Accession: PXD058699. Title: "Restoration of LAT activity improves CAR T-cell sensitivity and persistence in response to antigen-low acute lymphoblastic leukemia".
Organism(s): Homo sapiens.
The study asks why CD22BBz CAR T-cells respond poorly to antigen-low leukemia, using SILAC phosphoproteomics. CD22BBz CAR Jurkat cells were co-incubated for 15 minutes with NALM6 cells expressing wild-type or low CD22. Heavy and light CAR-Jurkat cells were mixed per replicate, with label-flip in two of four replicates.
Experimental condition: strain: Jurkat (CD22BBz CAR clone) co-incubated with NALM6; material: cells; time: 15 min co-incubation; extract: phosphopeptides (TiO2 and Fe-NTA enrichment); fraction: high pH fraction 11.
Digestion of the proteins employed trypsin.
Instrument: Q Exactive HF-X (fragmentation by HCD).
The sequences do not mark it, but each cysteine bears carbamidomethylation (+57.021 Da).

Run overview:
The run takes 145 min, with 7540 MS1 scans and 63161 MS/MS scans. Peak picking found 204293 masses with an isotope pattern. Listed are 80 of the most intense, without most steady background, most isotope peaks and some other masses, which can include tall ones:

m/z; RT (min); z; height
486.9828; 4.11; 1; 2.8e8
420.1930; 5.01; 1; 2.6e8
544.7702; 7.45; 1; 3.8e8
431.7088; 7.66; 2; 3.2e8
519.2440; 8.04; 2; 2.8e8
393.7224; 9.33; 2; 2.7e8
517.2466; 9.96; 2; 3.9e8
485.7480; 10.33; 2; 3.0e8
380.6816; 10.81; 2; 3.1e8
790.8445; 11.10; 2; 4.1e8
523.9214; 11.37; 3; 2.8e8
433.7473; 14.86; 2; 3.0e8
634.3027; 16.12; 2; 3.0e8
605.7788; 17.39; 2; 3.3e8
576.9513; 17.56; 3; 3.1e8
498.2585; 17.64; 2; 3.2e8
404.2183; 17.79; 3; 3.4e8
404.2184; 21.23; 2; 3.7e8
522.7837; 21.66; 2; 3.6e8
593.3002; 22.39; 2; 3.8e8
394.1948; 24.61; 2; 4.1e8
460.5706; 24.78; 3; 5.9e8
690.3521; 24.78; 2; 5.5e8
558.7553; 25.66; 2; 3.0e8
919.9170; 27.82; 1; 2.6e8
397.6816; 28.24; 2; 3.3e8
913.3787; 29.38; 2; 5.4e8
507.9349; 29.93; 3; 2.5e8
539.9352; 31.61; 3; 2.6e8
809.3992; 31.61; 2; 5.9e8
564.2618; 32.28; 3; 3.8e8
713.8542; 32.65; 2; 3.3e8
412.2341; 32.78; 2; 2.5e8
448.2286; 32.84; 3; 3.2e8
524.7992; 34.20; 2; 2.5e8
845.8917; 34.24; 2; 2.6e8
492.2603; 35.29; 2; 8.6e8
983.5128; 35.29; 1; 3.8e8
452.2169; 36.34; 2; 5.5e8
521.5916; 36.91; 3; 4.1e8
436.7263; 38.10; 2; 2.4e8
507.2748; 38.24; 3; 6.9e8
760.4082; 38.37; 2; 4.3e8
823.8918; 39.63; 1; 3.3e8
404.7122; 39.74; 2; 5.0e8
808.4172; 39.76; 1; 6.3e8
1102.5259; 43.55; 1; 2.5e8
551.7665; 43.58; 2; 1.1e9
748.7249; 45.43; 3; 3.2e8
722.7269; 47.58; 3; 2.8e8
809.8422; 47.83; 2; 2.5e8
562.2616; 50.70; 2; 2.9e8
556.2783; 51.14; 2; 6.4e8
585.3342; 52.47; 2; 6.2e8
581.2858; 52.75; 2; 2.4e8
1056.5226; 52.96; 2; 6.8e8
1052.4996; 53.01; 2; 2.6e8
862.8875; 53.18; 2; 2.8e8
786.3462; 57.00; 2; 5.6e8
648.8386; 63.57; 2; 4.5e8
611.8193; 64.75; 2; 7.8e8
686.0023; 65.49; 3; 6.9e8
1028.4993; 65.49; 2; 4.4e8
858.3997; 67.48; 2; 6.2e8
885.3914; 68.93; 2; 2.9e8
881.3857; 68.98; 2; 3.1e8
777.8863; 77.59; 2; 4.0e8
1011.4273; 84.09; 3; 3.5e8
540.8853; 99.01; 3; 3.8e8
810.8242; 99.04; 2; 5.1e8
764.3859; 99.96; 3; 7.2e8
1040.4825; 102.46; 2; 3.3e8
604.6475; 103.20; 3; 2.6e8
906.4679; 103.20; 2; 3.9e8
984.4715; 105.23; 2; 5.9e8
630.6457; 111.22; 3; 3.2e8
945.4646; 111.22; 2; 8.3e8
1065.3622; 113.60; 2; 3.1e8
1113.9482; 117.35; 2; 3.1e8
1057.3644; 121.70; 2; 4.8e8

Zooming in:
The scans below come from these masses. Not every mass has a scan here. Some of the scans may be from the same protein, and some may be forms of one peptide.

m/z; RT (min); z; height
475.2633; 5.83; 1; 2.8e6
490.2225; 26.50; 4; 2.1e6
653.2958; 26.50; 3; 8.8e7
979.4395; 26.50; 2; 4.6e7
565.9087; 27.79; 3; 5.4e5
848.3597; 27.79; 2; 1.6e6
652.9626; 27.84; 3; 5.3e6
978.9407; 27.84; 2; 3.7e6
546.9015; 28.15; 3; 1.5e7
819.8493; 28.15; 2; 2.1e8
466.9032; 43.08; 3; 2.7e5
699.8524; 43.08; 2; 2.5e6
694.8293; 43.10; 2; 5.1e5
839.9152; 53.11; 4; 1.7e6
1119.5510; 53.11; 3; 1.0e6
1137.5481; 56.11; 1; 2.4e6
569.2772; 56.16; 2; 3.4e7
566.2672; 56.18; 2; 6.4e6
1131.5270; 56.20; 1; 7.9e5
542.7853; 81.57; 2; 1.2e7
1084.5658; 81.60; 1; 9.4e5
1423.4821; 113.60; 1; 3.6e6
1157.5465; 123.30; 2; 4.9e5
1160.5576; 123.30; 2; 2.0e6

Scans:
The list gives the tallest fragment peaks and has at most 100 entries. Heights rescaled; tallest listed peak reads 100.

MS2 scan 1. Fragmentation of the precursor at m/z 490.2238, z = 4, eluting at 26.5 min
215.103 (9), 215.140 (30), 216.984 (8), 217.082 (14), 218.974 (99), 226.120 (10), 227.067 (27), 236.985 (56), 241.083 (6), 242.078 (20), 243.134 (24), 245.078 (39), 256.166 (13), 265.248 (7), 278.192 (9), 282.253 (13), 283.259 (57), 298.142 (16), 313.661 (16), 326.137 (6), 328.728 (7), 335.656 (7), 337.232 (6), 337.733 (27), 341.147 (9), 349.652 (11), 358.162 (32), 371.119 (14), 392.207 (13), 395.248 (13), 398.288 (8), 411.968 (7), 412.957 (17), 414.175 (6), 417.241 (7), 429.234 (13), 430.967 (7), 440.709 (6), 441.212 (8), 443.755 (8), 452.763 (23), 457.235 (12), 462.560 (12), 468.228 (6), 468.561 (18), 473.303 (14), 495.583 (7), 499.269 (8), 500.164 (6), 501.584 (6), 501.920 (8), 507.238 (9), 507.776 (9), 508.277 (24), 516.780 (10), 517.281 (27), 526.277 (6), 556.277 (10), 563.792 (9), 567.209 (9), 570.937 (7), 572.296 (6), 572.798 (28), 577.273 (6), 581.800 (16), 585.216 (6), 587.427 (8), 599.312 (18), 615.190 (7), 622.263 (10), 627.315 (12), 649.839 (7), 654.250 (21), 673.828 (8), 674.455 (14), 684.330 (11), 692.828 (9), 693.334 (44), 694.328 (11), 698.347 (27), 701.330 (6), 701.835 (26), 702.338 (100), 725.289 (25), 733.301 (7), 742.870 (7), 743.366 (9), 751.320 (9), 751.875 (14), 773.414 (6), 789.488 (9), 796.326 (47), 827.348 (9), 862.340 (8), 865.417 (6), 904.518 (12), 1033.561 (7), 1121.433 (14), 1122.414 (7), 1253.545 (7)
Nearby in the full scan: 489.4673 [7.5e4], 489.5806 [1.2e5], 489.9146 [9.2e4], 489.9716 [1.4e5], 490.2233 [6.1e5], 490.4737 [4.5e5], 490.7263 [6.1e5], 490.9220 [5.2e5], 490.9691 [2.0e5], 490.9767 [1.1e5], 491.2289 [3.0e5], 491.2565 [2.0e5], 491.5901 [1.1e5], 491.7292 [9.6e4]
Interpreted peaks: 283.259 y2, 398.288 y3, 587.427 y5, 674.455 y6, 337.733 y6²⁺, 789.488 y7, 395.248 y7²⁺, 904.518 y8, 452.763 y8²⁺, 1033.561 y9, 517.281 y9²⁺, 581.800 y10²⁺, 751.320 y13²⁺, 243.134 b2, 358.162 b3, 457.235 b4, 265.248 y2-H2O, 328.728 y6-H2O²⁺, 443.755 y8-H2O²⁺, 508.277 y9-H2O²⁺, 572.798 y10-H2O²⁺, 673.828 y12-H3PO4²⁺, 702.338 y13-H3PO4²⁺, 751.875 y14-H3PO4²⁺, 827.348 b8-H3PO4, 215.140 a2, 429.234 a4, 392.207 internal DSGK(+4.03)
Call: IEDVGS(+79.97)DEEDDSGK(+4.03)DK(+4.03)K(+4.03) (prob. 0.99)

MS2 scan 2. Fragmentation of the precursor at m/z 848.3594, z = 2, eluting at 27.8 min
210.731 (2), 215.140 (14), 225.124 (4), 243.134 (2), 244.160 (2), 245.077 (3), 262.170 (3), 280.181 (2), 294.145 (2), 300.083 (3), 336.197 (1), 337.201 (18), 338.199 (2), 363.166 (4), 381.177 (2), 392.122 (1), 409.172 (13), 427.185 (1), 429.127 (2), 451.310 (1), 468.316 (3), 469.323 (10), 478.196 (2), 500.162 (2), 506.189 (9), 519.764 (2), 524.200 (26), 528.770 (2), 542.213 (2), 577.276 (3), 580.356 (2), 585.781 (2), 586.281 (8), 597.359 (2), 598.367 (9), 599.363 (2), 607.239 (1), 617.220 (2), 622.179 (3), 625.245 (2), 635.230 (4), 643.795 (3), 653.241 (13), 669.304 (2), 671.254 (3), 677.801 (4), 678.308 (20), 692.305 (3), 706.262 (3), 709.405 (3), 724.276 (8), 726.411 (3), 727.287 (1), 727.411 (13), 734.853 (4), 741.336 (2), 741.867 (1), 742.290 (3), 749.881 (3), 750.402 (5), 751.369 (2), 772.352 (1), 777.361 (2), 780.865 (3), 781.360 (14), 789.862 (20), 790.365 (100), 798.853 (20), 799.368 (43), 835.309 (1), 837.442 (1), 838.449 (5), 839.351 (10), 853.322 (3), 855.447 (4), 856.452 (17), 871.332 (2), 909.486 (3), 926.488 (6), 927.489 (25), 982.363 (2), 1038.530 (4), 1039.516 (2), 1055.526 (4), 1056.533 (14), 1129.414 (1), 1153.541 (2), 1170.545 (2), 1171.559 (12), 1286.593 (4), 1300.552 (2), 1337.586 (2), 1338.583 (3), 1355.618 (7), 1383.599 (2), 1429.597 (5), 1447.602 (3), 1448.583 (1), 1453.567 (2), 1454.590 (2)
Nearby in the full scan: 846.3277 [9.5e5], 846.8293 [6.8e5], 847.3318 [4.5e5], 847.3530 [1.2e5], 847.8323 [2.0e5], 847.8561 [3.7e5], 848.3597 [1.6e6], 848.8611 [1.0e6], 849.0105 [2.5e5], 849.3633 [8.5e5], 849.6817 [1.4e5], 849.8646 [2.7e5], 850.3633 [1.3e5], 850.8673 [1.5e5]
Interpreted peaks: 280.181 y2, 337.201 y3, 469.323 y4, 598.367 y5, 727.411 y6, 856.452 y7, 927.489 y8, 1056.533 y9, 528.770 y9²⁺, 1171.559 y10, 586.281 y10²⁺, 1286.593 y11, 643.795 y11²⁺, 1453.567 y12, 727.287 y12²⁺, 243.134 b2, 262.170 y2-H2O, 451.310 y4-H2O, 580.356 y5-H2O, 709.405 y6-H2O, 838.449 y7-H2O, 909.486 y8-H2O, 1038.530 y9-H2O, 1039.516 y9-NH3, 519.764 y9-H2O²⁺, 1153.541 y10-H2O, 577.276 y10-H2O²⁺, 1355.618 y12-H3PO4, 678.308 y12-H3PO4²⁺, 734.853 y13-H3PO4²⁺, 225.124 b2-H2O, 392.122 b3-H2O, 427.185 b4-H3PO4, 542.213 b5-H3PO4, 622.179 b5-H2O, 671.254 b6-H3PO4, 742.290 b7-H3PO4, 871.332 b8-H3PO4, 1129.414 b10-H3PO4, 1447.602 b13-H3PO4, 215.140 a2, 799.368 precursor-H3PO4²⁺, 839.351 precursor-H2O²⁺, 245.077 internal DE
Call: EIS(+79.97)DDEAEEEK(+4.03)GEK(+4.03) (prob. 0.99)

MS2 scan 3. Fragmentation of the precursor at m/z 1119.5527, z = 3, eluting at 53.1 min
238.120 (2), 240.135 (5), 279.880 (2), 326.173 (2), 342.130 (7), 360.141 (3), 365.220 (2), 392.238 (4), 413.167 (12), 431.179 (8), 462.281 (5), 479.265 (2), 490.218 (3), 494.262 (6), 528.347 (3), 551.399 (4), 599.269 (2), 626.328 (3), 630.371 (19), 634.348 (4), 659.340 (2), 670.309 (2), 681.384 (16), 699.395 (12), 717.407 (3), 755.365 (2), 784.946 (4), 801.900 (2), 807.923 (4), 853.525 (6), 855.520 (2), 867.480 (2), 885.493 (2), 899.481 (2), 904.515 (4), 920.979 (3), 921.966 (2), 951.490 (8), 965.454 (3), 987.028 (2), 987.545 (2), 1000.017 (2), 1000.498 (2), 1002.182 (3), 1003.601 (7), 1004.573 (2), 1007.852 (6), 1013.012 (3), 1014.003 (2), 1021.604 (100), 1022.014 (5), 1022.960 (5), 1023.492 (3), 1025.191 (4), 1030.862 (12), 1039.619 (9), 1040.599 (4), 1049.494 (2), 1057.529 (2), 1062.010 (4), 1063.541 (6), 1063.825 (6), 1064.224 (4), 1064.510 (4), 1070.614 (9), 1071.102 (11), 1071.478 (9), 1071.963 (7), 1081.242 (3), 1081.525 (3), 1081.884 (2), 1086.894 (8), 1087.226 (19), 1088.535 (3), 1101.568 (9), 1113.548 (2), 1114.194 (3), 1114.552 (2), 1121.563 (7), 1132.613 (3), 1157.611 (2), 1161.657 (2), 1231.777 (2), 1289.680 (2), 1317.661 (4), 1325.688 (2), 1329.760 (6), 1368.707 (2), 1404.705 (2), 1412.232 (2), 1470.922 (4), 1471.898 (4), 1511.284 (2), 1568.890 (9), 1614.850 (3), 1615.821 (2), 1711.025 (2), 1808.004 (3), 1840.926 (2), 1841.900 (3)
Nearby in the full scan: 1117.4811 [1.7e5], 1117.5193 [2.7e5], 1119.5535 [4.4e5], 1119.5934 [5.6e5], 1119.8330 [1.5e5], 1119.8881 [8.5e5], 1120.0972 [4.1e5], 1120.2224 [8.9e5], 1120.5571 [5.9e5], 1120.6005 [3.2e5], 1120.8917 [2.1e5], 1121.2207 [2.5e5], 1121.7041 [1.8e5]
Interpreted peaks: 899.481 y8, 1317.661 y12, 659.340 y12²⁺, 1404.705 y13, 1614.850 y15, 807.923 y15²⁺, 1840.926 y17, 920.979 y17²⁺, 987.028 y18²⁺, 1289.680 y24²⁺, 1368.707 y26²⁺, 1412.232 y27²⁺, 1511.284 y29²⁺, 1007.852 y29³⁺, 238.120 b3-H3PO4, 1086.894 precursor-H3PO4³⁺, 1113.548 precursor-H2O³⁺, 1087.226 precursor-H3PO4³⁺ isotope
Call: APS(+79.97)PTSSAGEEGTK(+4.03)K(+4.03)PEPLSPASYHQPEGVAR(+6.02) (prob. 0.85)

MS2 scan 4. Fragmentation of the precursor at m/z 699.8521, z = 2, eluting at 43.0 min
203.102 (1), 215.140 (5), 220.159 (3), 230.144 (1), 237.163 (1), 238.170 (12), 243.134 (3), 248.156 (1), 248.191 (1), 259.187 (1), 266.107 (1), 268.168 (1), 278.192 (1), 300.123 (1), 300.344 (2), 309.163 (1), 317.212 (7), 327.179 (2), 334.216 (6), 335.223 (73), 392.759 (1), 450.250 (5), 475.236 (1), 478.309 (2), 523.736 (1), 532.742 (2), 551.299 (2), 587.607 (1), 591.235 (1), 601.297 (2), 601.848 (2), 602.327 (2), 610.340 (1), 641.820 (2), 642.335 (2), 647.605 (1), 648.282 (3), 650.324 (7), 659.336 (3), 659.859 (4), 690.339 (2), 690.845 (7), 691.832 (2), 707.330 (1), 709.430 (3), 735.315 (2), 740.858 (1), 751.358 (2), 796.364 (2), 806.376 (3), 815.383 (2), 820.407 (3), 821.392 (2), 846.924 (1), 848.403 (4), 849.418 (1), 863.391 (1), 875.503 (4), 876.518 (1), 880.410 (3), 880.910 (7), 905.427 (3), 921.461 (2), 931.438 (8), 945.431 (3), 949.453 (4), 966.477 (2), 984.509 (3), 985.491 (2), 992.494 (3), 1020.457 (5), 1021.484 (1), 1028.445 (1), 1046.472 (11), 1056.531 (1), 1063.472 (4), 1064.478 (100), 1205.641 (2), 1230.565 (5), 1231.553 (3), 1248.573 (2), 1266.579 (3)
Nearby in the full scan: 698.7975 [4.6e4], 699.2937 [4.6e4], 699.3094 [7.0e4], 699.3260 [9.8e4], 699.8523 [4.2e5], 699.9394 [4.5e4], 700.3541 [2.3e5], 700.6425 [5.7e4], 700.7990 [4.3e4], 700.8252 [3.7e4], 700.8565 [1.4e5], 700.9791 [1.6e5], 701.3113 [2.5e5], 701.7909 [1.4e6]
Interpreted peaks: 238.170 y2, 335.223 y3, 450.250 y4, 551.299 y5, 648.282 b4, 735.315 b5, 848.403 b6, 949.453 b7, 1064.478 b8, 532.742 b8²⁺, 1248.573 b10, 220.159 y2-H2O, 317.212 y3-H2O, 259.187 b2-NH3, 931.438 b7-H2O, 1046.472 b8-H2O, 523.736 b8-H2O²⁺, 820.407 a6, 921.461 a7, 690.845 precursor-H2O²⁺, 215.140 internal LT
Call: IR(+6.02)Y(+79.97)ESLTDPSK(+4.03) (prob. 0.99)

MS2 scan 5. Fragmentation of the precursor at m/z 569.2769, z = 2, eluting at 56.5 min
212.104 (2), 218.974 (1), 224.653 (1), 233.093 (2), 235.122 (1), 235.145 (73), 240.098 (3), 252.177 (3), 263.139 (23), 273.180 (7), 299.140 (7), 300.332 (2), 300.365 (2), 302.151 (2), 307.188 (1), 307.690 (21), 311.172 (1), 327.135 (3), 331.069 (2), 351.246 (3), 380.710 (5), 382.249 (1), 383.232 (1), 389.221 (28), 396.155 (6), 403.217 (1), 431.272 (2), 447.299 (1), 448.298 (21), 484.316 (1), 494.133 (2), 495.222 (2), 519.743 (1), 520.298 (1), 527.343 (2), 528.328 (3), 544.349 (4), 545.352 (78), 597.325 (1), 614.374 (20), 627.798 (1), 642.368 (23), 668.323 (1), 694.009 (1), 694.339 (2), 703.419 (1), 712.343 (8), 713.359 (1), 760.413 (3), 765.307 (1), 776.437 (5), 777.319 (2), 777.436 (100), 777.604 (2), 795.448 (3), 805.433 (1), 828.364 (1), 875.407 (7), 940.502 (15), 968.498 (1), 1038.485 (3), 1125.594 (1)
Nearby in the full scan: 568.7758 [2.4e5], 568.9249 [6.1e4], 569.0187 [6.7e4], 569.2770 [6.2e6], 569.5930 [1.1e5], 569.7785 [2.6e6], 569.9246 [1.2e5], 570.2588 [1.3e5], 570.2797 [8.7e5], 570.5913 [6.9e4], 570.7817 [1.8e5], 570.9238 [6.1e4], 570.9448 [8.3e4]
Interpreted peaks: 252.177 y2, 351.246 y3, 448.298 y4, 224.653 y4²⁺, 545.352 y5, 273.180 y5²⁺, 712.343 y6, 875.407 y7, 1038.485 y8, 519.743 y8²⁺, 263.139 b2, 431.272 y4-NH3, 528.328 y5-NH3, 614.374 y6-H3PO4, 694.339 y6-H2O, 307.690 y6-H3PO4²⁺, 777.436 y7-H3PO4, 389.221 y7-H3PO4²⁺, 940.502 y8-H3PO4, 495.222 b4-H3PO4, 235.145 a2, 299.140 internal YY-CO, 327.135 internal YY, 331.069 internal YS(+79.97), 494.133 internal YYS(+79.97)
Call: VYYS(+79.97)PPVAR(+6.02) (prob. 0.99)

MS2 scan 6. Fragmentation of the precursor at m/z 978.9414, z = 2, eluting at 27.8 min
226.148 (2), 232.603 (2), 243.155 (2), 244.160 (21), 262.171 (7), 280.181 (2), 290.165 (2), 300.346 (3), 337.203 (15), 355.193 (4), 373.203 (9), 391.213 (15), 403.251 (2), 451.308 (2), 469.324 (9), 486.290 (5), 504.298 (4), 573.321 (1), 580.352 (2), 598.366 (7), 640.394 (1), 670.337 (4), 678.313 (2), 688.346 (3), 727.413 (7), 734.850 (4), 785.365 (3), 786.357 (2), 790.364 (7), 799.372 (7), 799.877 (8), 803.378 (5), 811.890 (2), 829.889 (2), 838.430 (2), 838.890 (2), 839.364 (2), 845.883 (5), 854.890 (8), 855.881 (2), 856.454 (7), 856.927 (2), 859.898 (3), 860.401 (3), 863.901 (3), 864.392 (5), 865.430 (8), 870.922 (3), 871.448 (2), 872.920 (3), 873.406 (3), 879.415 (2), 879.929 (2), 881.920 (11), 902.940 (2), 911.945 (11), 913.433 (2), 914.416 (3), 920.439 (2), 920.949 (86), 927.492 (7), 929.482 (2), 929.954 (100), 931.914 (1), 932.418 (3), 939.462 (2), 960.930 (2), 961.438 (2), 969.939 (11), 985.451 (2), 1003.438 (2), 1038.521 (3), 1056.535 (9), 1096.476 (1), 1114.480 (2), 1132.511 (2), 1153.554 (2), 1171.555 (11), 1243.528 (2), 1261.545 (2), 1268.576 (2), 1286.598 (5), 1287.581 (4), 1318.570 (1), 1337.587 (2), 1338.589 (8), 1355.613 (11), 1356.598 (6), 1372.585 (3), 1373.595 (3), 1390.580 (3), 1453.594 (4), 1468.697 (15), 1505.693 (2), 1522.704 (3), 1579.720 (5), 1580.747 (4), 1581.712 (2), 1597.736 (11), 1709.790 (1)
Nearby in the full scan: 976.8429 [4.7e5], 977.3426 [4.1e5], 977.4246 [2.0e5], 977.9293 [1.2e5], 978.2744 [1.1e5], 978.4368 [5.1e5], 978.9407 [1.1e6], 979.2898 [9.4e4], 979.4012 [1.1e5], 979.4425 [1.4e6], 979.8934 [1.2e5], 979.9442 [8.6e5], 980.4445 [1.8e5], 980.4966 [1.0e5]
Relative to scan 2, the neutral mass is about 261.16 Da heavier. The peaks in common include that scan's y5, y6, y7, y8, y9, y10, y11 and y12. Moved by the same mass: scan 2's b2 to 504.298 (b4 here).
Interpreted peaks: 280.181 y2, 337.203 y3, 469.324 y4, 598.366 y5, 727.413 y6, 856.454 y7, 927.492 y8, 1056.535 y9, 1171.555 y10, 1286.598 y11, 1453.594 y12, 914.416 y15²⁺, 262.171 b2, 391.213 b3, 504.298 b4, 839.364 b14²⁺, 451.308 y4-H2O, 580.352 y5-H2O, 1038.521 y9-H2O, 1153.554 y10-H2O, 1268.576 y11-H2O, 1355.613 y12-H3PO4, 678.313 y12-H3PO4²⁺, 1468.697 y13-H3PO4, 734.850 y13-H3PO4²⁺, 1597.736 y14-H3PO4, 799.372 y14-H3PO4²⁺, 865.430 y15-H3PO4²⁺, 244.160 b2-H2O, 373.203 b3-H2O, 486.290 b4-H2O, 573.321 b5-H3PO4, 688.346 b6-H3PO4, 803.378 b7-H3PO4, 932.418 b8-H3PO4, 1132.511 b10-H3PO4, 1261.545 b11-H3PO4, 1390.580 b12-H3PO4, 1522.704 b13-H3PO4, 1579.720 b14-H3PO4, 790.364 b14-H3PO4²⁺, 854.890 b15-H3PO4²⁺, 929.954 precursor-H3PO4²⁺, 969.939 precursor-H2O²⁺, 799.877 y14-H3PO4²⁺ isotope
Call: EK(+4.03)EIS(+79.97)DDEAEEEK(+4.03)GEK(+4.03) (prob. 0.99)

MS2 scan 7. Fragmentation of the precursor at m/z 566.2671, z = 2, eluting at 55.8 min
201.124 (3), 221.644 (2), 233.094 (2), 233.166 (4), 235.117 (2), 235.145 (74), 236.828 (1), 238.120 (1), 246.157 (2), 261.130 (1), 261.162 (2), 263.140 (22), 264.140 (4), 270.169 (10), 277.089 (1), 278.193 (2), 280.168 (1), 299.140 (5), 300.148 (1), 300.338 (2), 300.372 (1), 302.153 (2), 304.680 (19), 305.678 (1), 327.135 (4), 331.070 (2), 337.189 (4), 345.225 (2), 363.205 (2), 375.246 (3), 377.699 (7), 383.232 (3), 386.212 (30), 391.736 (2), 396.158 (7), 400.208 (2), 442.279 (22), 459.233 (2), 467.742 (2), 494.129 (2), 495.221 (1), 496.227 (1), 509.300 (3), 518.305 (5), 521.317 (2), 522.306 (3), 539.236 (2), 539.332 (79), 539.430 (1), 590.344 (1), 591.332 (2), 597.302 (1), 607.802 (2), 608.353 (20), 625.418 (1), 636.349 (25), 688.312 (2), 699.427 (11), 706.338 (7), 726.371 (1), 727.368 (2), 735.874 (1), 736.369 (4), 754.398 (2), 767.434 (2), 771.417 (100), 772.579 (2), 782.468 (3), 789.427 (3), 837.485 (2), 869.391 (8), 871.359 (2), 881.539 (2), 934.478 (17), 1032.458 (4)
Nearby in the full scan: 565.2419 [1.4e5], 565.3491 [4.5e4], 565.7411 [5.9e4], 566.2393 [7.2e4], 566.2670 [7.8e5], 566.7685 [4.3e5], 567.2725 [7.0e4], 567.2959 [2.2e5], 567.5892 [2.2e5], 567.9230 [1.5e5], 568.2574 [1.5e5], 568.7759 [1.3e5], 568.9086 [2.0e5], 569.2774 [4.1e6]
Compared with scan 5, this peptide measures about 6.02 Da lighter. Shared peaks include that scan's b2. Moved by the same mass, divided by the ion's charge: scan 5's y2 to 246.157, y3 to 345.225, y4 to 442.279, y4²⁺ to 221.644, y5 to 539.332.
Interpreted peaks: 246.157 y2, 345.225 y3, 442.279 y4, 221.644 y4²⁺, 539.332 y5, 270.169 y5²⁺, 706.338 y6, 869.391 y7, 1032.458 y8, 263.140 b2, 522.306 y5-NH3, 608.353 y6-H3PO4, 688.312 y6-H2O, 304.680 y6-H3PO4²⁺, 771.417 y7-H3PO4, 386.212 y7-H3PO4²⁺, 934.478 y8-H3PO4, 467.742 y8-H3PO4²⁺, 495.221 b4-H3PO4, 235.145 a2, 299.140 internal YY-CO, 327.135 internal YY, 331.070 internal YS(+79.97)
Call: VYYS(+79.97)PPVAR (prob. 0.99)

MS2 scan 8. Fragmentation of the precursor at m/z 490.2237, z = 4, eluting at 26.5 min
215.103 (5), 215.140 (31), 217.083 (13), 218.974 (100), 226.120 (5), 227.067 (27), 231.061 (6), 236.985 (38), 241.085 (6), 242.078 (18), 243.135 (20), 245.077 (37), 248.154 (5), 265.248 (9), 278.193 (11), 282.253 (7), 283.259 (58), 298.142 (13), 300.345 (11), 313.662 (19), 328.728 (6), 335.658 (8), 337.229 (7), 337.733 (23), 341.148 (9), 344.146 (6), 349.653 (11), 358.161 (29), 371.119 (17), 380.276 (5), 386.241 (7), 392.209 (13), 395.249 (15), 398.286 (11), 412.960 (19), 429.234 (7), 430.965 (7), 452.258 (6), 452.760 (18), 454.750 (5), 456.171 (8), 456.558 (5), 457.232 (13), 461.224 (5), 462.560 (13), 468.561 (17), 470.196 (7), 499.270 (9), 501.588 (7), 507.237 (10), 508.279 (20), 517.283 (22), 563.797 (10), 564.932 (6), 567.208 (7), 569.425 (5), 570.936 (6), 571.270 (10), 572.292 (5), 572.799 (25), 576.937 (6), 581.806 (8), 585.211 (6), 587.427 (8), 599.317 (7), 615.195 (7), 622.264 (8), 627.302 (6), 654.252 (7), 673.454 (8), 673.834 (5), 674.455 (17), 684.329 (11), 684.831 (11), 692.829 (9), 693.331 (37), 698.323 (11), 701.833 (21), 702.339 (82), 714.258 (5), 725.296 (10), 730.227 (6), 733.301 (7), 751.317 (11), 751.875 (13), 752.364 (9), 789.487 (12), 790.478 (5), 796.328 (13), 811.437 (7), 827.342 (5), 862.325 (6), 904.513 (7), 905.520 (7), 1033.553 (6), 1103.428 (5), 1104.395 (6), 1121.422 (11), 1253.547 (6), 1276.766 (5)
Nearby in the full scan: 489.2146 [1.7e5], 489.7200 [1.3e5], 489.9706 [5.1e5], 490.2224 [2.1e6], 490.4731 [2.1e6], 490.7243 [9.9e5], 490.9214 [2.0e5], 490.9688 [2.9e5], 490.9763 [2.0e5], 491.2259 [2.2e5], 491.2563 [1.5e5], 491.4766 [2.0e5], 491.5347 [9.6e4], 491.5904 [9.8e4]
The same precursor as scan 1 and at about the same time. Shared peaks include scan 1's y6²⁺, y7, y7²⁺, y8, y8²⁺, y9, y9²⁺ and y10²⁺.
Interpreted peaks: 283.259 y2, 398.286 y3, 587.427 y5, 674.455 y6, 337.733 y6²⁺, 789.487 y7, 395.249 y7²⁺, 904.513 y8, 452.760 y8²⁺, 1033.553 y9, 517.283 y9²⁺, 581.806 y10²⁺, 243.135 b2, 358.161 b3, 457.232 b4, 265.248 y2-H2O, 380.276 y3-H2O, 328.728 y6-H2O²⁺, 386.241 y7-H2O²⁺, 508.279 y9-H2O²⁺, 572.799 y10-H2O²⁺, 673.834 y12-H3PO4²⁺, 702.339 y13-H3PO4²⁺, 751.875 y14-H3PO4²⁺, 827.342 b8-H3PO4, 215.140 a2, 429.234 a4, 344.146 internal EDV, 392.209 internal DSGK(+4.03), 905.520 y8 isotope
Call: IEDVGS(+79.97)DEEDDSGK(+4.03)DK(+4.03)K(+4.03) (prob. 0.99)

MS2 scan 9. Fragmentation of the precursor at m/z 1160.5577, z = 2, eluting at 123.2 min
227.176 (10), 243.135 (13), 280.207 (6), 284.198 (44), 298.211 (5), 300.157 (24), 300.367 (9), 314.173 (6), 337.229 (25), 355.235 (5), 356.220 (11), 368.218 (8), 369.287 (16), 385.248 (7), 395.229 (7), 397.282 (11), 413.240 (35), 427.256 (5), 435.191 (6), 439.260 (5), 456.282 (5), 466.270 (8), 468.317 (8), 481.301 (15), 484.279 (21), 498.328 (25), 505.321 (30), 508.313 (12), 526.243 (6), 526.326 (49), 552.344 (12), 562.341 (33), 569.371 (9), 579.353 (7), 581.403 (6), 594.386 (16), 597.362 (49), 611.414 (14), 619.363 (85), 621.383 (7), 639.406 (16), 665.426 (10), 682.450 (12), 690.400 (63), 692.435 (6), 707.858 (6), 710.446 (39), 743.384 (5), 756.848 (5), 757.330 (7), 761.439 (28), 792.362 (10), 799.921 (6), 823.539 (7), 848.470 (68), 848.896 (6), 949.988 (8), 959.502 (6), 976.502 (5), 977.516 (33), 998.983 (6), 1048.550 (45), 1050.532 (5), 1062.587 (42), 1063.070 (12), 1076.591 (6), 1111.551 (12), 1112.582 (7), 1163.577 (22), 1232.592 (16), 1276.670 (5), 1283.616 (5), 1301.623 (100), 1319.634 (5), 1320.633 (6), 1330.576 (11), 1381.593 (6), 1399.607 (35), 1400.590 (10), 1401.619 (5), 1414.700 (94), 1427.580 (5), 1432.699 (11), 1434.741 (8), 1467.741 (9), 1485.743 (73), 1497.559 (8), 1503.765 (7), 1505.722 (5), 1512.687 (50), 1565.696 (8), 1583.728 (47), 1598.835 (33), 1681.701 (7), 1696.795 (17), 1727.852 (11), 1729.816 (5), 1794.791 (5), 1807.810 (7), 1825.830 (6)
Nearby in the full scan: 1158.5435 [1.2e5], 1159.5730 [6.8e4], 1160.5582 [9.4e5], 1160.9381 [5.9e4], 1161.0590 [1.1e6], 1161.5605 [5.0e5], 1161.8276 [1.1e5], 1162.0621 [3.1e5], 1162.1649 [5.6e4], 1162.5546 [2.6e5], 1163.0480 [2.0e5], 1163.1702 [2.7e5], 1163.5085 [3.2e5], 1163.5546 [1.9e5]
Interpreted peaks: 280.207 y2, 337.229 y3, 505.321 y5, 562.341 y6, 619.363 y7, 690.400 y8, 761.439 y9, 848.470 y10, 977.516 y11, 1048.550 y12, 1163.577 y13, 1330.576 y14, 1681.701 y17, 1794.791 y18, 227.176 b2, 284.198 b3, 397.282 b4, 526.326 b5, 639.406 b6, 710.446 b7, 959.502 y11-H2O, 1232.592 y14-H3PO4, 1399.607 y15-H3PO4, 1512.687 y16-H3PO4, 756.848 y16-H3PO4²⁺, 1583.728 y17-H3PO4, 792.362 y17-H3PO4²⁺, 1696.795 y18-H3PO4, 508.313 b5-H2O, 692.435 b7-H2O, 369.287 a4, 498.328 a5, 611.414 a6, 682.450 a7, 243.135 internal LE, 298.211 internal LAL, 300.157 internal GLE, 314.173 internal ELA, 356.220 internal LEL, 413.240 internal LGLE, 427.256 internal LELA
Call: LLGLELALS(+79.97)S(+79.97)DAESAAGGPAGVR(+6.02) (prob. 0.99)

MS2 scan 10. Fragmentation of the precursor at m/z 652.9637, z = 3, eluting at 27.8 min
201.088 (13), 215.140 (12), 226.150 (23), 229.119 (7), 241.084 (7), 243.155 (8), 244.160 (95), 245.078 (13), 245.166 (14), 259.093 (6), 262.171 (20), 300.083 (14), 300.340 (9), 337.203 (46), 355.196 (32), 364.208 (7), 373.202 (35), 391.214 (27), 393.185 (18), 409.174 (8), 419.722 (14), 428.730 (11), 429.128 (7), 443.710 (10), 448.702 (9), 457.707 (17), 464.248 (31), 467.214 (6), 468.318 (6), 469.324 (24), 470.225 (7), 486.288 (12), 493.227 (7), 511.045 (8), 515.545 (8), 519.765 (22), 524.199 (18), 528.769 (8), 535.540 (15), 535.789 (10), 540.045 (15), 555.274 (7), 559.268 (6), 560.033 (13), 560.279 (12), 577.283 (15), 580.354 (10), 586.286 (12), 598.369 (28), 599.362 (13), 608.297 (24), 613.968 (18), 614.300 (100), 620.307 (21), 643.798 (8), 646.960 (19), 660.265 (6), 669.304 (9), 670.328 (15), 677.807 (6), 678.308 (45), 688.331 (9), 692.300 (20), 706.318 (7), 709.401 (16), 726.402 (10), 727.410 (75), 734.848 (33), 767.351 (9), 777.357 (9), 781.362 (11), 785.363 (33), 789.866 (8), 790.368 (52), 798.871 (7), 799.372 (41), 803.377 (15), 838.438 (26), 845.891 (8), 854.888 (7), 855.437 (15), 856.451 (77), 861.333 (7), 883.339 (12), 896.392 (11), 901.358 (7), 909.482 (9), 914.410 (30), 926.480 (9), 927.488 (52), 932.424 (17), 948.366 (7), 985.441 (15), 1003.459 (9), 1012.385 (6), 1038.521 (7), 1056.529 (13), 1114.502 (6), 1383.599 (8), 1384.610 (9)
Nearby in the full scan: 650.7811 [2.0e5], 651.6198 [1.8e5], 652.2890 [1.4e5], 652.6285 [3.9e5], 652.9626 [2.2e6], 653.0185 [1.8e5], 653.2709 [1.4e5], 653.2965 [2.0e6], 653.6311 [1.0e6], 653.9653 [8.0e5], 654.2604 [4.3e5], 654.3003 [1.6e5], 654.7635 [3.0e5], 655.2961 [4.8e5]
The same neutral mass as scan 6, at another charge and at about the same time. The peaks in common include scan 6's y3, y4, y5, y6, y7, y8, y9 and y15²⁺.
Interpreted peaks: 337.203 y3, 469.324 y4, 598.369 y5, 727.410 y6, 364.208 y6²⁺, 856.451 y7, 428.730 y7²⁺, 927.488 y8, 464.248 y8²⁺, 1056.529 y9, 528.769 y9²⁺, 586.286 y10²⁺, 643.798 y11²⁺, 914.410 y15²⁺, 262.171 b2, 391.214 b3, 901.358 b7, 580.354 y5-H2O, 709.401 y6-H2O, 838.438 y7-H2O, 419.722 y7-H2O²⁺, 909.482 y8-H2O, 1038.521 y9-H2O, 519.765 y9-H2O²⁺, 577.283 y10-H2O²⁺, 678.308 y12-H3PO4²⁺, 734.848 y13-H3PO4²⁺, 799.372 y14-H3PO4²⁺, 244.160 b2-H2O, 373.202 b3-H2O, 486.288 b4-H2O, 803.377 b7-H3PO4, 883.339 b7-H2O, 932.424 b8-H3PO4, 1012.385 b8-H2O, 1003.459 b9-H3PO4, 790.368 b14-H3PO4²⁺, 854.888 b15-H3PO4²⁺, 620.307 precursor-H3PO4³⁺, 646.960 precursor-H2O³⁺, 201.088 internal EA, 241.084 internal EE-H2O, 245.078 internal DE, 259.093 internal EE
Call: EK(+4.03)EIS(+79.97)DDEAEEEK(+4.03)GEK(+4.03) (prob. 0.99)

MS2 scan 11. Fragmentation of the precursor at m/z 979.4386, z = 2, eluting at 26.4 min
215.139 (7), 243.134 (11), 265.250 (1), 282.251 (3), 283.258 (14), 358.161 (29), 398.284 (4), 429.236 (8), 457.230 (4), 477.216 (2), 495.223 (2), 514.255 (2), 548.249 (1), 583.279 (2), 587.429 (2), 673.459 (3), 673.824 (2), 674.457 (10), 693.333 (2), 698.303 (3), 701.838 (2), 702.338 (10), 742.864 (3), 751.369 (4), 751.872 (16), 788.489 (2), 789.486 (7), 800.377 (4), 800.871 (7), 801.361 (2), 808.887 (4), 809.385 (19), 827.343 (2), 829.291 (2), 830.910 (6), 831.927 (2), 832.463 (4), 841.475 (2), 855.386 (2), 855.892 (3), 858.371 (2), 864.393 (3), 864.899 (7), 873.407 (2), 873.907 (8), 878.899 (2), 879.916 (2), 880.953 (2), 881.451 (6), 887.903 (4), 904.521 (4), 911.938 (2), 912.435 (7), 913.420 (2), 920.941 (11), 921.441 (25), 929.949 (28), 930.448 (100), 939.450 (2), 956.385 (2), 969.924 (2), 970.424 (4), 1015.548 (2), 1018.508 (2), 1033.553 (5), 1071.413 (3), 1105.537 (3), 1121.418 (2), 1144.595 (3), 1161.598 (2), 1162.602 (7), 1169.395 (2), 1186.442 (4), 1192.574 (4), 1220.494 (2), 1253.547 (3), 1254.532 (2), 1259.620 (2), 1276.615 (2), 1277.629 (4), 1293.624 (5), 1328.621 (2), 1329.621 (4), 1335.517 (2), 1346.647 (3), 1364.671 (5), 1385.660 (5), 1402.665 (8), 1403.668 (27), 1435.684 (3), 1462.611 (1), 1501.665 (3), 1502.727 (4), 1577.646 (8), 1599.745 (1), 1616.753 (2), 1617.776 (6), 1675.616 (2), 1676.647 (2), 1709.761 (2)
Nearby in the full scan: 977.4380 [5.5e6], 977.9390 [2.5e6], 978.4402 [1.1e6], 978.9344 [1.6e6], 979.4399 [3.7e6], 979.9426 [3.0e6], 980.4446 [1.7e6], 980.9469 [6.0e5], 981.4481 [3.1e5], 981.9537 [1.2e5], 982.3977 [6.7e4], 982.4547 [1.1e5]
The same neutral mass as scan 8, in a different charge state and at about the same time. Recurring here: scan 8's b4, y2, y3, y5, y6, y7, y8 and y9.
Interpreted peaks: 283.258 y2, 398.284 y3, 587.429 y5, 674.457 y6, 789.486 y7, 904.521 y8, 1033.553 y9, 1162.602 y10, 1277.629 y11, 1501.665 y13, 800.871 y14²⁺, 858.371 y15²⁺, 243.134 b2, 358.161 b3, 457.230 b4, 514.255 b5, 1169.395 b10, 1675.616 b15, 265.250 y2-H2O, 1015.548 y9-H2O, 1144.595 y10-H2O, 1259.620 y11-H2O, 1346.647 y12-H3PO4, 673.824 y12-H3PO4²⁺, 1403.668 y13-H3PO4, 702.338 y13-H3PO4²⁺, 1502.727 y14-H3PO4, 751.872 y14-H3PO4²⁺, 1617.776 y15-H3PO4, 809.385 y15-H3PO4²⁺, 873.907 y16-H3PO4²⁺, 583.279 b6-H3PO4, 698.303 b7-H3PO4, 827.343 b8-H3PO4, 956.385 b9-H3PO4, 1071.413 b10-H3PO4, 1186.442 b11-H3PO4, 1462.611 b14-H3PO4, 1577.646 b15-H3PO4, 829.291 b15-H2O²⁺, 1709.761 b16-H3PO4, 855.386 b16-H3PO4²⁺, 215.139 a2, 429.236 a4, 930.448 precursor-H3PO4²⁺, 970.424 precursor-H2O²⁺, 855.892 b16-H3PO4²⁺ isotope
Call: IEDVGS(+79.97)DEEDDSGK(+4.03)DK(+4.03)K(+4.03) (prob. 0.99)

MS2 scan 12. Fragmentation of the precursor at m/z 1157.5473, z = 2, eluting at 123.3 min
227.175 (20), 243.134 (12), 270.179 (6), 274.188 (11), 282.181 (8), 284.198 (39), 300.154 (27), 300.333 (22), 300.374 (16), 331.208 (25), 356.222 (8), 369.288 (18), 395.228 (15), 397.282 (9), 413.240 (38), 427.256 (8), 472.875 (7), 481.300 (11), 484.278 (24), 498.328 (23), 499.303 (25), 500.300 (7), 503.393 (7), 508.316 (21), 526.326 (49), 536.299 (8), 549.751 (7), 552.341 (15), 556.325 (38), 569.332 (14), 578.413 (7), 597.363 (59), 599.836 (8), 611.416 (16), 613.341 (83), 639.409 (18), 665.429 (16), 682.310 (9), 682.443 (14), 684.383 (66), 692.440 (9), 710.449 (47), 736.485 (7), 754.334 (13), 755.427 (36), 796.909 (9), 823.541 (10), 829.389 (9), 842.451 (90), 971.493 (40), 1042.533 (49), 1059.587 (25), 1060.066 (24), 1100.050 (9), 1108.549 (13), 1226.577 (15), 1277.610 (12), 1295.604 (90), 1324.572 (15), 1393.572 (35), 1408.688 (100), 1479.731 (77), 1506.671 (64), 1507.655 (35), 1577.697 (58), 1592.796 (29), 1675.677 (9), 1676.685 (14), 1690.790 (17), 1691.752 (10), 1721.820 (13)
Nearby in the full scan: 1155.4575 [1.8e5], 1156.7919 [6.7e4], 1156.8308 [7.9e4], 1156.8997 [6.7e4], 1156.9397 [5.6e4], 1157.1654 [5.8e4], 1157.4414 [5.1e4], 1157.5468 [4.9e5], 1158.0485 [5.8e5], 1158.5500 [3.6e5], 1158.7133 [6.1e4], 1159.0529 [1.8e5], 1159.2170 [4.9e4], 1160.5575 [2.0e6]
Relative to scan 9, this peptide measures about 6.02 Da lighter. Recurring here: scan 9's b2, b3, b4, b5, b6 and b7. Shifted by that mass: scan 9's y2 to 274.188, y3 to 331.208, y5 to 499.303, y6 to 556.325, y7 to 613.341.
Interpreted peaks: 274.188 y2, 331.208 y3, 499.303 y5, 556.325 y6, 613.341 y7, 684.383 y8, 755.427 y9, 842.451 y10, 971.493 y11, 1042.533 y12, 1324.572 y14, 1675.677 y17, 227.175 b2, 284.198 b3, 397.282 b4, 526.326 b5, 639.409 b6, 710.449 b7, 823.541 b8, 1226.577 y14-H3PO4, 1393.572 y15-H3PO4, 1506.671 y16-H3PO4, 1577.697 y17-H3PO4, 1690.790 y18-H3PO4, 508.316 b5-H2O, 692.440 b7-H2O, 369.288 a4, 498.328 a5, 611.416 a6, 1108.549 precursor-H3PO4²⁺, 243.134 internal LE, 300.154 internal GLE, 356.222 internal LEL, 413.240 internal LGLE, 427.256 internal LELA, 1676.685 y17 isotope
Call: LLGLELALS(+79.97)S(+79.97)DAESAAGGPAGVR (prob. 0.99)

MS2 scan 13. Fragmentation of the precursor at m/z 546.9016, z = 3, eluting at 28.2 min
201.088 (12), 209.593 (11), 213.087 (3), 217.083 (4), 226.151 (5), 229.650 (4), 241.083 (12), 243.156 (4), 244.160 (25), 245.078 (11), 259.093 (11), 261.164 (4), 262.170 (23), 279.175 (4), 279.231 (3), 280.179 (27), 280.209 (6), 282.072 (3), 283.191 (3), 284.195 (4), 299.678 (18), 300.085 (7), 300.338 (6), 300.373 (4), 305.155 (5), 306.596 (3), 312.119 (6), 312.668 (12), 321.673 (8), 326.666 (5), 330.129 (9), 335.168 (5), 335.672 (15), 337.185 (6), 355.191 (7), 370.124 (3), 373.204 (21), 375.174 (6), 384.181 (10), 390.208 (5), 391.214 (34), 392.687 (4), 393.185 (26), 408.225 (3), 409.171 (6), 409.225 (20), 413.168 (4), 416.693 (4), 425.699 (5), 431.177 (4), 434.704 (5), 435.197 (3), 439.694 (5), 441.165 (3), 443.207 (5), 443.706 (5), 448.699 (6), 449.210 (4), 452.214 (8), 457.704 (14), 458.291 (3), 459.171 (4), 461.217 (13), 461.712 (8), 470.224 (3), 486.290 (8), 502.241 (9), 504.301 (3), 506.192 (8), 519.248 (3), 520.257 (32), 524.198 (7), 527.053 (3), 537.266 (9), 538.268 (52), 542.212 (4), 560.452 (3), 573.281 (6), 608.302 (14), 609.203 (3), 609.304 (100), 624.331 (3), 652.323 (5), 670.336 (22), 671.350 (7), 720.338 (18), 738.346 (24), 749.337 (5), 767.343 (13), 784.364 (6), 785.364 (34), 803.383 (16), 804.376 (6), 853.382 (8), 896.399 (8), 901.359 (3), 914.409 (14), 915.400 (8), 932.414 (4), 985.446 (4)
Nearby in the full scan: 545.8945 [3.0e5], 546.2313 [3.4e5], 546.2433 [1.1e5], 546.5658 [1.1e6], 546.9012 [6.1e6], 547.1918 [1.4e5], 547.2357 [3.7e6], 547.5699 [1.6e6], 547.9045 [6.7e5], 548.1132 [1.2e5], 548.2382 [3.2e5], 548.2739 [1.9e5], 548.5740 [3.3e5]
Relative to scan 6, the neutral mass is about 318.19 Da lighter. Shared peaks include that scan's b2, b3, b4 and y2. Moved by the same mass: scan 6's y6 to 409.225 (y3 here), y7 to 538.268 (y4 here), y8 to 609.304 (y5 here), y9 to 738.346 (y6 here), y10 to 853.382 (y7 here).
Interpreted peaks: 280.179 y2, 409.225 y3, 538.268 y4, 609.304 y5, 305.155 y5²⁺, 738.346 y6, 853.382 y7, 262.170 b2, 391.214 b3, 504.301 b4, 901.359 b7, 520.257 y4-H2O, 720.338 y6-H2O, 244.160 b2-H2O, 373.204 b3-H2O, 486.290 b4-H2O, 803.383 b7-H3PO4, 932.414 b8-H3PO4, 542.212 b9-H2O²⁺, 201.088 internal EA, 217.083 internal DE-CO, 241.083 internal EE-H2O, 245.078 internal DE, 259.093 internal EE, 312.119 internal EAE-H2O, 330.129 internal EAE, 459.171 internal EAEE
Call: EK(+4.03)EIS(+79.97)DDEAEEEK(+4.03) (prob. 0.99)

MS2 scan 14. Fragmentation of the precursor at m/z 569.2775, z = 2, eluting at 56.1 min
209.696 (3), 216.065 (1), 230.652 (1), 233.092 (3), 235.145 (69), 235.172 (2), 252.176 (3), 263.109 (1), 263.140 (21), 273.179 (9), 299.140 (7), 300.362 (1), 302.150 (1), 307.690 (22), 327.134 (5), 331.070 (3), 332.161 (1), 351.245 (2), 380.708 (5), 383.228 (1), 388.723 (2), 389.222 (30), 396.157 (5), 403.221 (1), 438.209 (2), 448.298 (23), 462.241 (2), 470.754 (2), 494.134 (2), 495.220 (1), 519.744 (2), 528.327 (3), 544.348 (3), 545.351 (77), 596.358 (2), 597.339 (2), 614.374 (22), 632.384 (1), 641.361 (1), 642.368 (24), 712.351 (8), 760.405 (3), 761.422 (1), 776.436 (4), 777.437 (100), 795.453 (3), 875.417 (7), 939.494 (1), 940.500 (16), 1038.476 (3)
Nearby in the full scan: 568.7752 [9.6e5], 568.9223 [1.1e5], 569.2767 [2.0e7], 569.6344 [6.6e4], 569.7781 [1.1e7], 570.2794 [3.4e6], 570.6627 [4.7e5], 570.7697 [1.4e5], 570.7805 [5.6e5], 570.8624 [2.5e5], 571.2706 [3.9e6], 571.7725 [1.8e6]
The same precursor as scan 5 and at about the same time. The peaks in common include that scan's y3, y4, y5, y5²⁺, y6, y7, y8 and y8²⁺.
Interpreted peaks: 252.176 y2, 351.245 y3, 448.298 y4, 545.351 y5, 273.179 y5²⁺, 712.351 y6, 875.417 y7, 438.209 y7²⁺, 1038.476 y8, 519.744 y8²⁺, 263.140 b2, 528.327 y5-NH3, 614.374 y6-H3PO4, 307.690 y6-H3PO4²⁺, 777.437 y7-H3PO4, 389.222 y7-H3PO4²⁺, 940.500 y8-H3PO4, 470.754 y8-H3PO4²⁺, 495.220 b4-H3PO4, 235.145 a2, 299.140 internal YY-CO, 327.134 internal YY, 331.070 internal YS(+79.97), 494.134 internal YYS(+79.97)
Call: VYYS(+79.97)PPVAR(+6.02) (prob. 0.99)

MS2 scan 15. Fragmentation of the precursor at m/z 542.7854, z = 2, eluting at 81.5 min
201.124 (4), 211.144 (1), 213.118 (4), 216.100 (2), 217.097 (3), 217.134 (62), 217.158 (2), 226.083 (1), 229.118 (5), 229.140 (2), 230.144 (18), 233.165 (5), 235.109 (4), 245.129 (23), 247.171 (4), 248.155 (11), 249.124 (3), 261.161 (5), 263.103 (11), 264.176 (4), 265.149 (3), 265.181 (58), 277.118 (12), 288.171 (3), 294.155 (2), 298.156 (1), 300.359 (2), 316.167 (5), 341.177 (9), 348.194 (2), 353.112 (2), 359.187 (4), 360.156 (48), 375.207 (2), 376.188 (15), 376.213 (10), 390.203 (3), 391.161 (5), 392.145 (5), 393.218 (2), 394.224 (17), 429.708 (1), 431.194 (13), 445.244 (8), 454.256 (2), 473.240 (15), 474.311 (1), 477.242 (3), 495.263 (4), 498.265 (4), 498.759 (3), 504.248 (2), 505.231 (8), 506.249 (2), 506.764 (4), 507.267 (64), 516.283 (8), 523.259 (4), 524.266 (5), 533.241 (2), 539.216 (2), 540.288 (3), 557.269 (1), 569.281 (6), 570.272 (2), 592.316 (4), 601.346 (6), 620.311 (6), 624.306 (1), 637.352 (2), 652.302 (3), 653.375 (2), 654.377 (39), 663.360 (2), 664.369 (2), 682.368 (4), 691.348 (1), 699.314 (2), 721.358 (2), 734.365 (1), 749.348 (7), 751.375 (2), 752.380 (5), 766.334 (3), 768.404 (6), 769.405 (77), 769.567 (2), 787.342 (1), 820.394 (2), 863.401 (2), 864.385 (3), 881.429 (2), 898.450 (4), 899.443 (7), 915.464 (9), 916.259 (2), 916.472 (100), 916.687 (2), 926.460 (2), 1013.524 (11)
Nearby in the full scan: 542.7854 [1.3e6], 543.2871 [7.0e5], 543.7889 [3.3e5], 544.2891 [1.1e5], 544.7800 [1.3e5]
Interpreted peaks: 265.181 y2, 394.224 y3, 654.377 y5, 769.405 y6, 916.472 y7, 1013.524 y8, 507.267 y8²⁺, 316.167 b3, 431.194 b4, 691.348 b6, 820.394 b7, 247.171 y2-H2O, 248.155 y2-NH3, 376.213 y3-H2O, 524.266 y4-NH3, 637.352 y5-NH3, 752.380 y6-NH3, 899.443 y7-NH3, 498.265 y8-H2O²⁺, 298.156 b3-H2O, 288.171 a3, 201.124 internal DL-CO, 217.134 internal PF-CO, 229.118 internal DL, 233.165 internal LF-CO, 235.109 internal FD-CO, 245.129 internal PF, 249.124 internal FE-CO, 261.161 internal LF, 263.103 internal FD, 277.118 internal FE, 360.156 internal PFD, 376.188 internal FDL, 390.203 internal LFE, 391.161 internal FEN, 473.240 internal PFDL, 504.248 internal LFEN, 505.231 internal DLFE, 523.259 internal FDLF, 620.311 internal PFDLF, 749.348 internal PFDLFE
Call: APFDLFENK(+4.03) (prob. 0.99)

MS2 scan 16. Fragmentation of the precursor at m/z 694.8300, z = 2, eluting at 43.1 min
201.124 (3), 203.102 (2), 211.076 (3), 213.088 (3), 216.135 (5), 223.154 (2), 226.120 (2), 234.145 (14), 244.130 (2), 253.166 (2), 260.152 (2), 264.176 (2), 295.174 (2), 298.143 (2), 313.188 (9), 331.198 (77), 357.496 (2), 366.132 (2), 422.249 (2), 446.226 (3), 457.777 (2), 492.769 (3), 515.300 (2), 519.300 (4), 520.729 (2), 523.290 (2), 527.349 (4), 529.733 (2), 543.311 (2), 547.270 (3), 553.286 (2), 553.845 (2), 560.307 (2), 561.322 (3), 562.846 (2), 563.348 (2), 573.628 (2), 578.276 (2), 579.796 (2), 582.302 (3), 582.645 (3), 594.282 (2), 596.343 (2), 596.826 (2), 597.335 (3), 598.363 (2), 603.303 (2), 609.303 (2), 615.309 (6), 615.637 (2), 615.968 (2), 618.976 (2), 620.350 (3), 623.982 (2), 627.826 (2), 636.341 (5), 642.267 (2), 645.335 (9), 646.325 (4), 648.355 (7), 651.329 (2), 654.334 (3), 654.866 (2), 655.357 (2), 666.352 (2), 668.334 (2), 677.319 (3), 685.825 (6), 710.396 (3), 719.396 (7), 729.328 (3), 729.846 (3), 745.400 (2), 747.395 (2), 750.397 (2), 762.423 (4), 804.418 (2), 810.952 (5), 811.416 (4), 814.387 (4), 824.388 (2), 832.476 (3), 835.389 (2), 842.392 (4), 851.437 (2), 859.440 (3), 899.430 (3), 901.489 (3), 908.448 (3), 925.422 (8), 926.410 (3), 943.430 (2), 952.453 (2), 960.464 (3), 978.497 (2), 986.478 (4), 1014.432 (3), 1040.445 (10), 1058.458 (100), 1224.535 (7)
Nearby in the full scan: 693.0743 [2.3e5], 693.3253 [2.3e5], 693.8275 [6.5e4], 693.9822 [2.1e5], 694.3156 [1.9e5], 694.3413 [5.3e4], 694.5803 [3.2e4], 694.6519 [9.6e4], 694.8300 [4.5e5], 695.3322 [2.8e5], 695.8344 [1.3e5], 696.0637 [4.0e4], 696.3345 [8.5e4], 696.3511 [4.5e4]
Interpreted peaks: 234.145 y2, 331.198 y3, 446.226 y4, 547.270 y5, 747.395 y7, 642.267 b4, 943.430 b7, 1058.458 b8, 529.733 b8²⁺, 216.135 y2-H2O, 313.188 y3-H2O, 253.166 b2-NH3, 925.422 b7-H2O, 926.410 b7-NH3, 1040.445 b8-H2O, 520.729 b8-H2O²⁺, 1224.535 b10-H2O, 685.825 precursor-H2O²⁺, 201.124 internal SL, 213.088 internal DP
Call: IRY(+79.97)ESLTDPSK (prob. 0.99)

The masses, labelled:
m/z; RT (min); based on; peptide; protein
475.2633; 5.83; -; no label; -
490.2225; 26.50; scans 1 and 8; IEDVGS(+79.97)DEEDDSGK(+4.03)DK(+4.03)K(+4.03); HSP90AB1 (or a close relative)
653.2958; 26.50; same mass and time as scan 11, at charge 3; IEDVGS(+79.97)DEEDDSGK(+4.03)DK(+4.03)K(+4.03); HSP90AB1 (or a close relative)
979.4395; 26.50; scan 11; IEDVGS(+79.97)DEEDDSGK(+4.03)DK(+4.03)K(+4.03); HSP90AB1 (or a close relative)
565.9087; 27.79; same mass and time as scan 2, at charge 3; EIS(+79.97)DDEAEEEK(+4.03)GEK(+4.03); HSP90AB1 (or a close relative)
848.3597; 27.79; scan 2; EIS(+79.97)DDEAEEEK(+4.03)GEK(+4.03); HSP90AB1 (or a close relative)
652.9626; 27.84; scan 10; EK(+4.03)EIS(+79.97)DDEAEEEK(+4.03)GEK(+4.03); HSP90AB1
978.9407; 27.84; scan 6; EK(+4.03)EIS(+79.97)DDEAEEEK(+4.03)GEK(+4.03); HSP90AB1
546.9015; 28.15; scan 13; EK(+4.03)EIS(+79.97)DDEAEEEK(+4.03); HSP90AB1
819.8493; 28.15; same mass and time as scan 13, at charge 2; EK(+4.03)EIS(+79.97)DDEAEEEK(+4.03); HSP90AB1
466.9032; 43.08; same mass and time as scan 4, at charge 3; IR(+6.02)Y(+79.97)ESLTDPSK(+4.03); HSP90AB1 (or a close relative)
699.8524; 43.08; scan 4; IR(+6.02)Y(+79.97)ESLTDPSK(+4.03); HSP90AB1 (or a close relative)
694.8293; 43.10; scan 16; IRY(+79.97)ESLTDPSK; HSP90AB1 (or a close relative)
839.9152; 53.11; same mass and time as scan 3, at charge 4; APS(+79.97)PTSSAGEEGTK(+4.03)K(+4.03)PEPLSPASYHQPEGVAR(+6.02); MTCL2
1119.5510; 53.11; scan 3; APS(+79.97)PTSSAGEEGTK(+4.03)K(+4.03)PEPLSPASYHQPEGVAR(+6.02); MTCL2
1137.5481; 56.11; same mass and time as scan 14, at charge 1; VYYS(+79.97)PPVAR(+6.02); MTCL2
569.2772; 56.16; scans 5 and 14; VYYS(+79.97)PPVAR(+6.02); MTCL2
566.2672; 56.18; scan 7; VYYS(+79.97)PPVAR; MTCL2
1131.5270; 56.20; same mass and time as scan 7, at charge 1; VYYS(+79.97)PPVAR; MTCL2
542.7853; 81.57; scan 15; APFDLFENK(+4.03); HSP90AB1 (or a close relative)
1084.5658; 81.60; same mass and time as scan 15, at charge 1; APFDLFENK(+4.03); HSP90AB1 (or a close relative)
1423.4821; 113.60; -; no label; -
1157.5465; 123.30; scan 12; LLGLELALS(+79.97)S(+79.97)DAESAAGGPAGVR; MTCL2
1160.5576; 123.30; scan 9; LLGLELALS(+79.97)S(+79.97)DAESAAGGPAGVR(+6.02); MTCL2

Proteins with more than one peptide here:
- Scans 1, 2, 4, 6, 8, 10, 11, 13, 15 and 16: 6 peptides of Heat shock protein HSP 90-beta (HSP90AB1, P08238). These scans cover residues 54-64, 222-237, 250-266 and 339-347 of its 724 residues. 4 of the peptides could also come from a close relative.
- Scans 3, 5, 7, 9, 12 and 14: 3 peptides of Microtubule cross-linking factor 2 (MTCL2, O94964). These scans cover residues 133-155, 1252-1260 and 1539-1570 of its 1661 residues.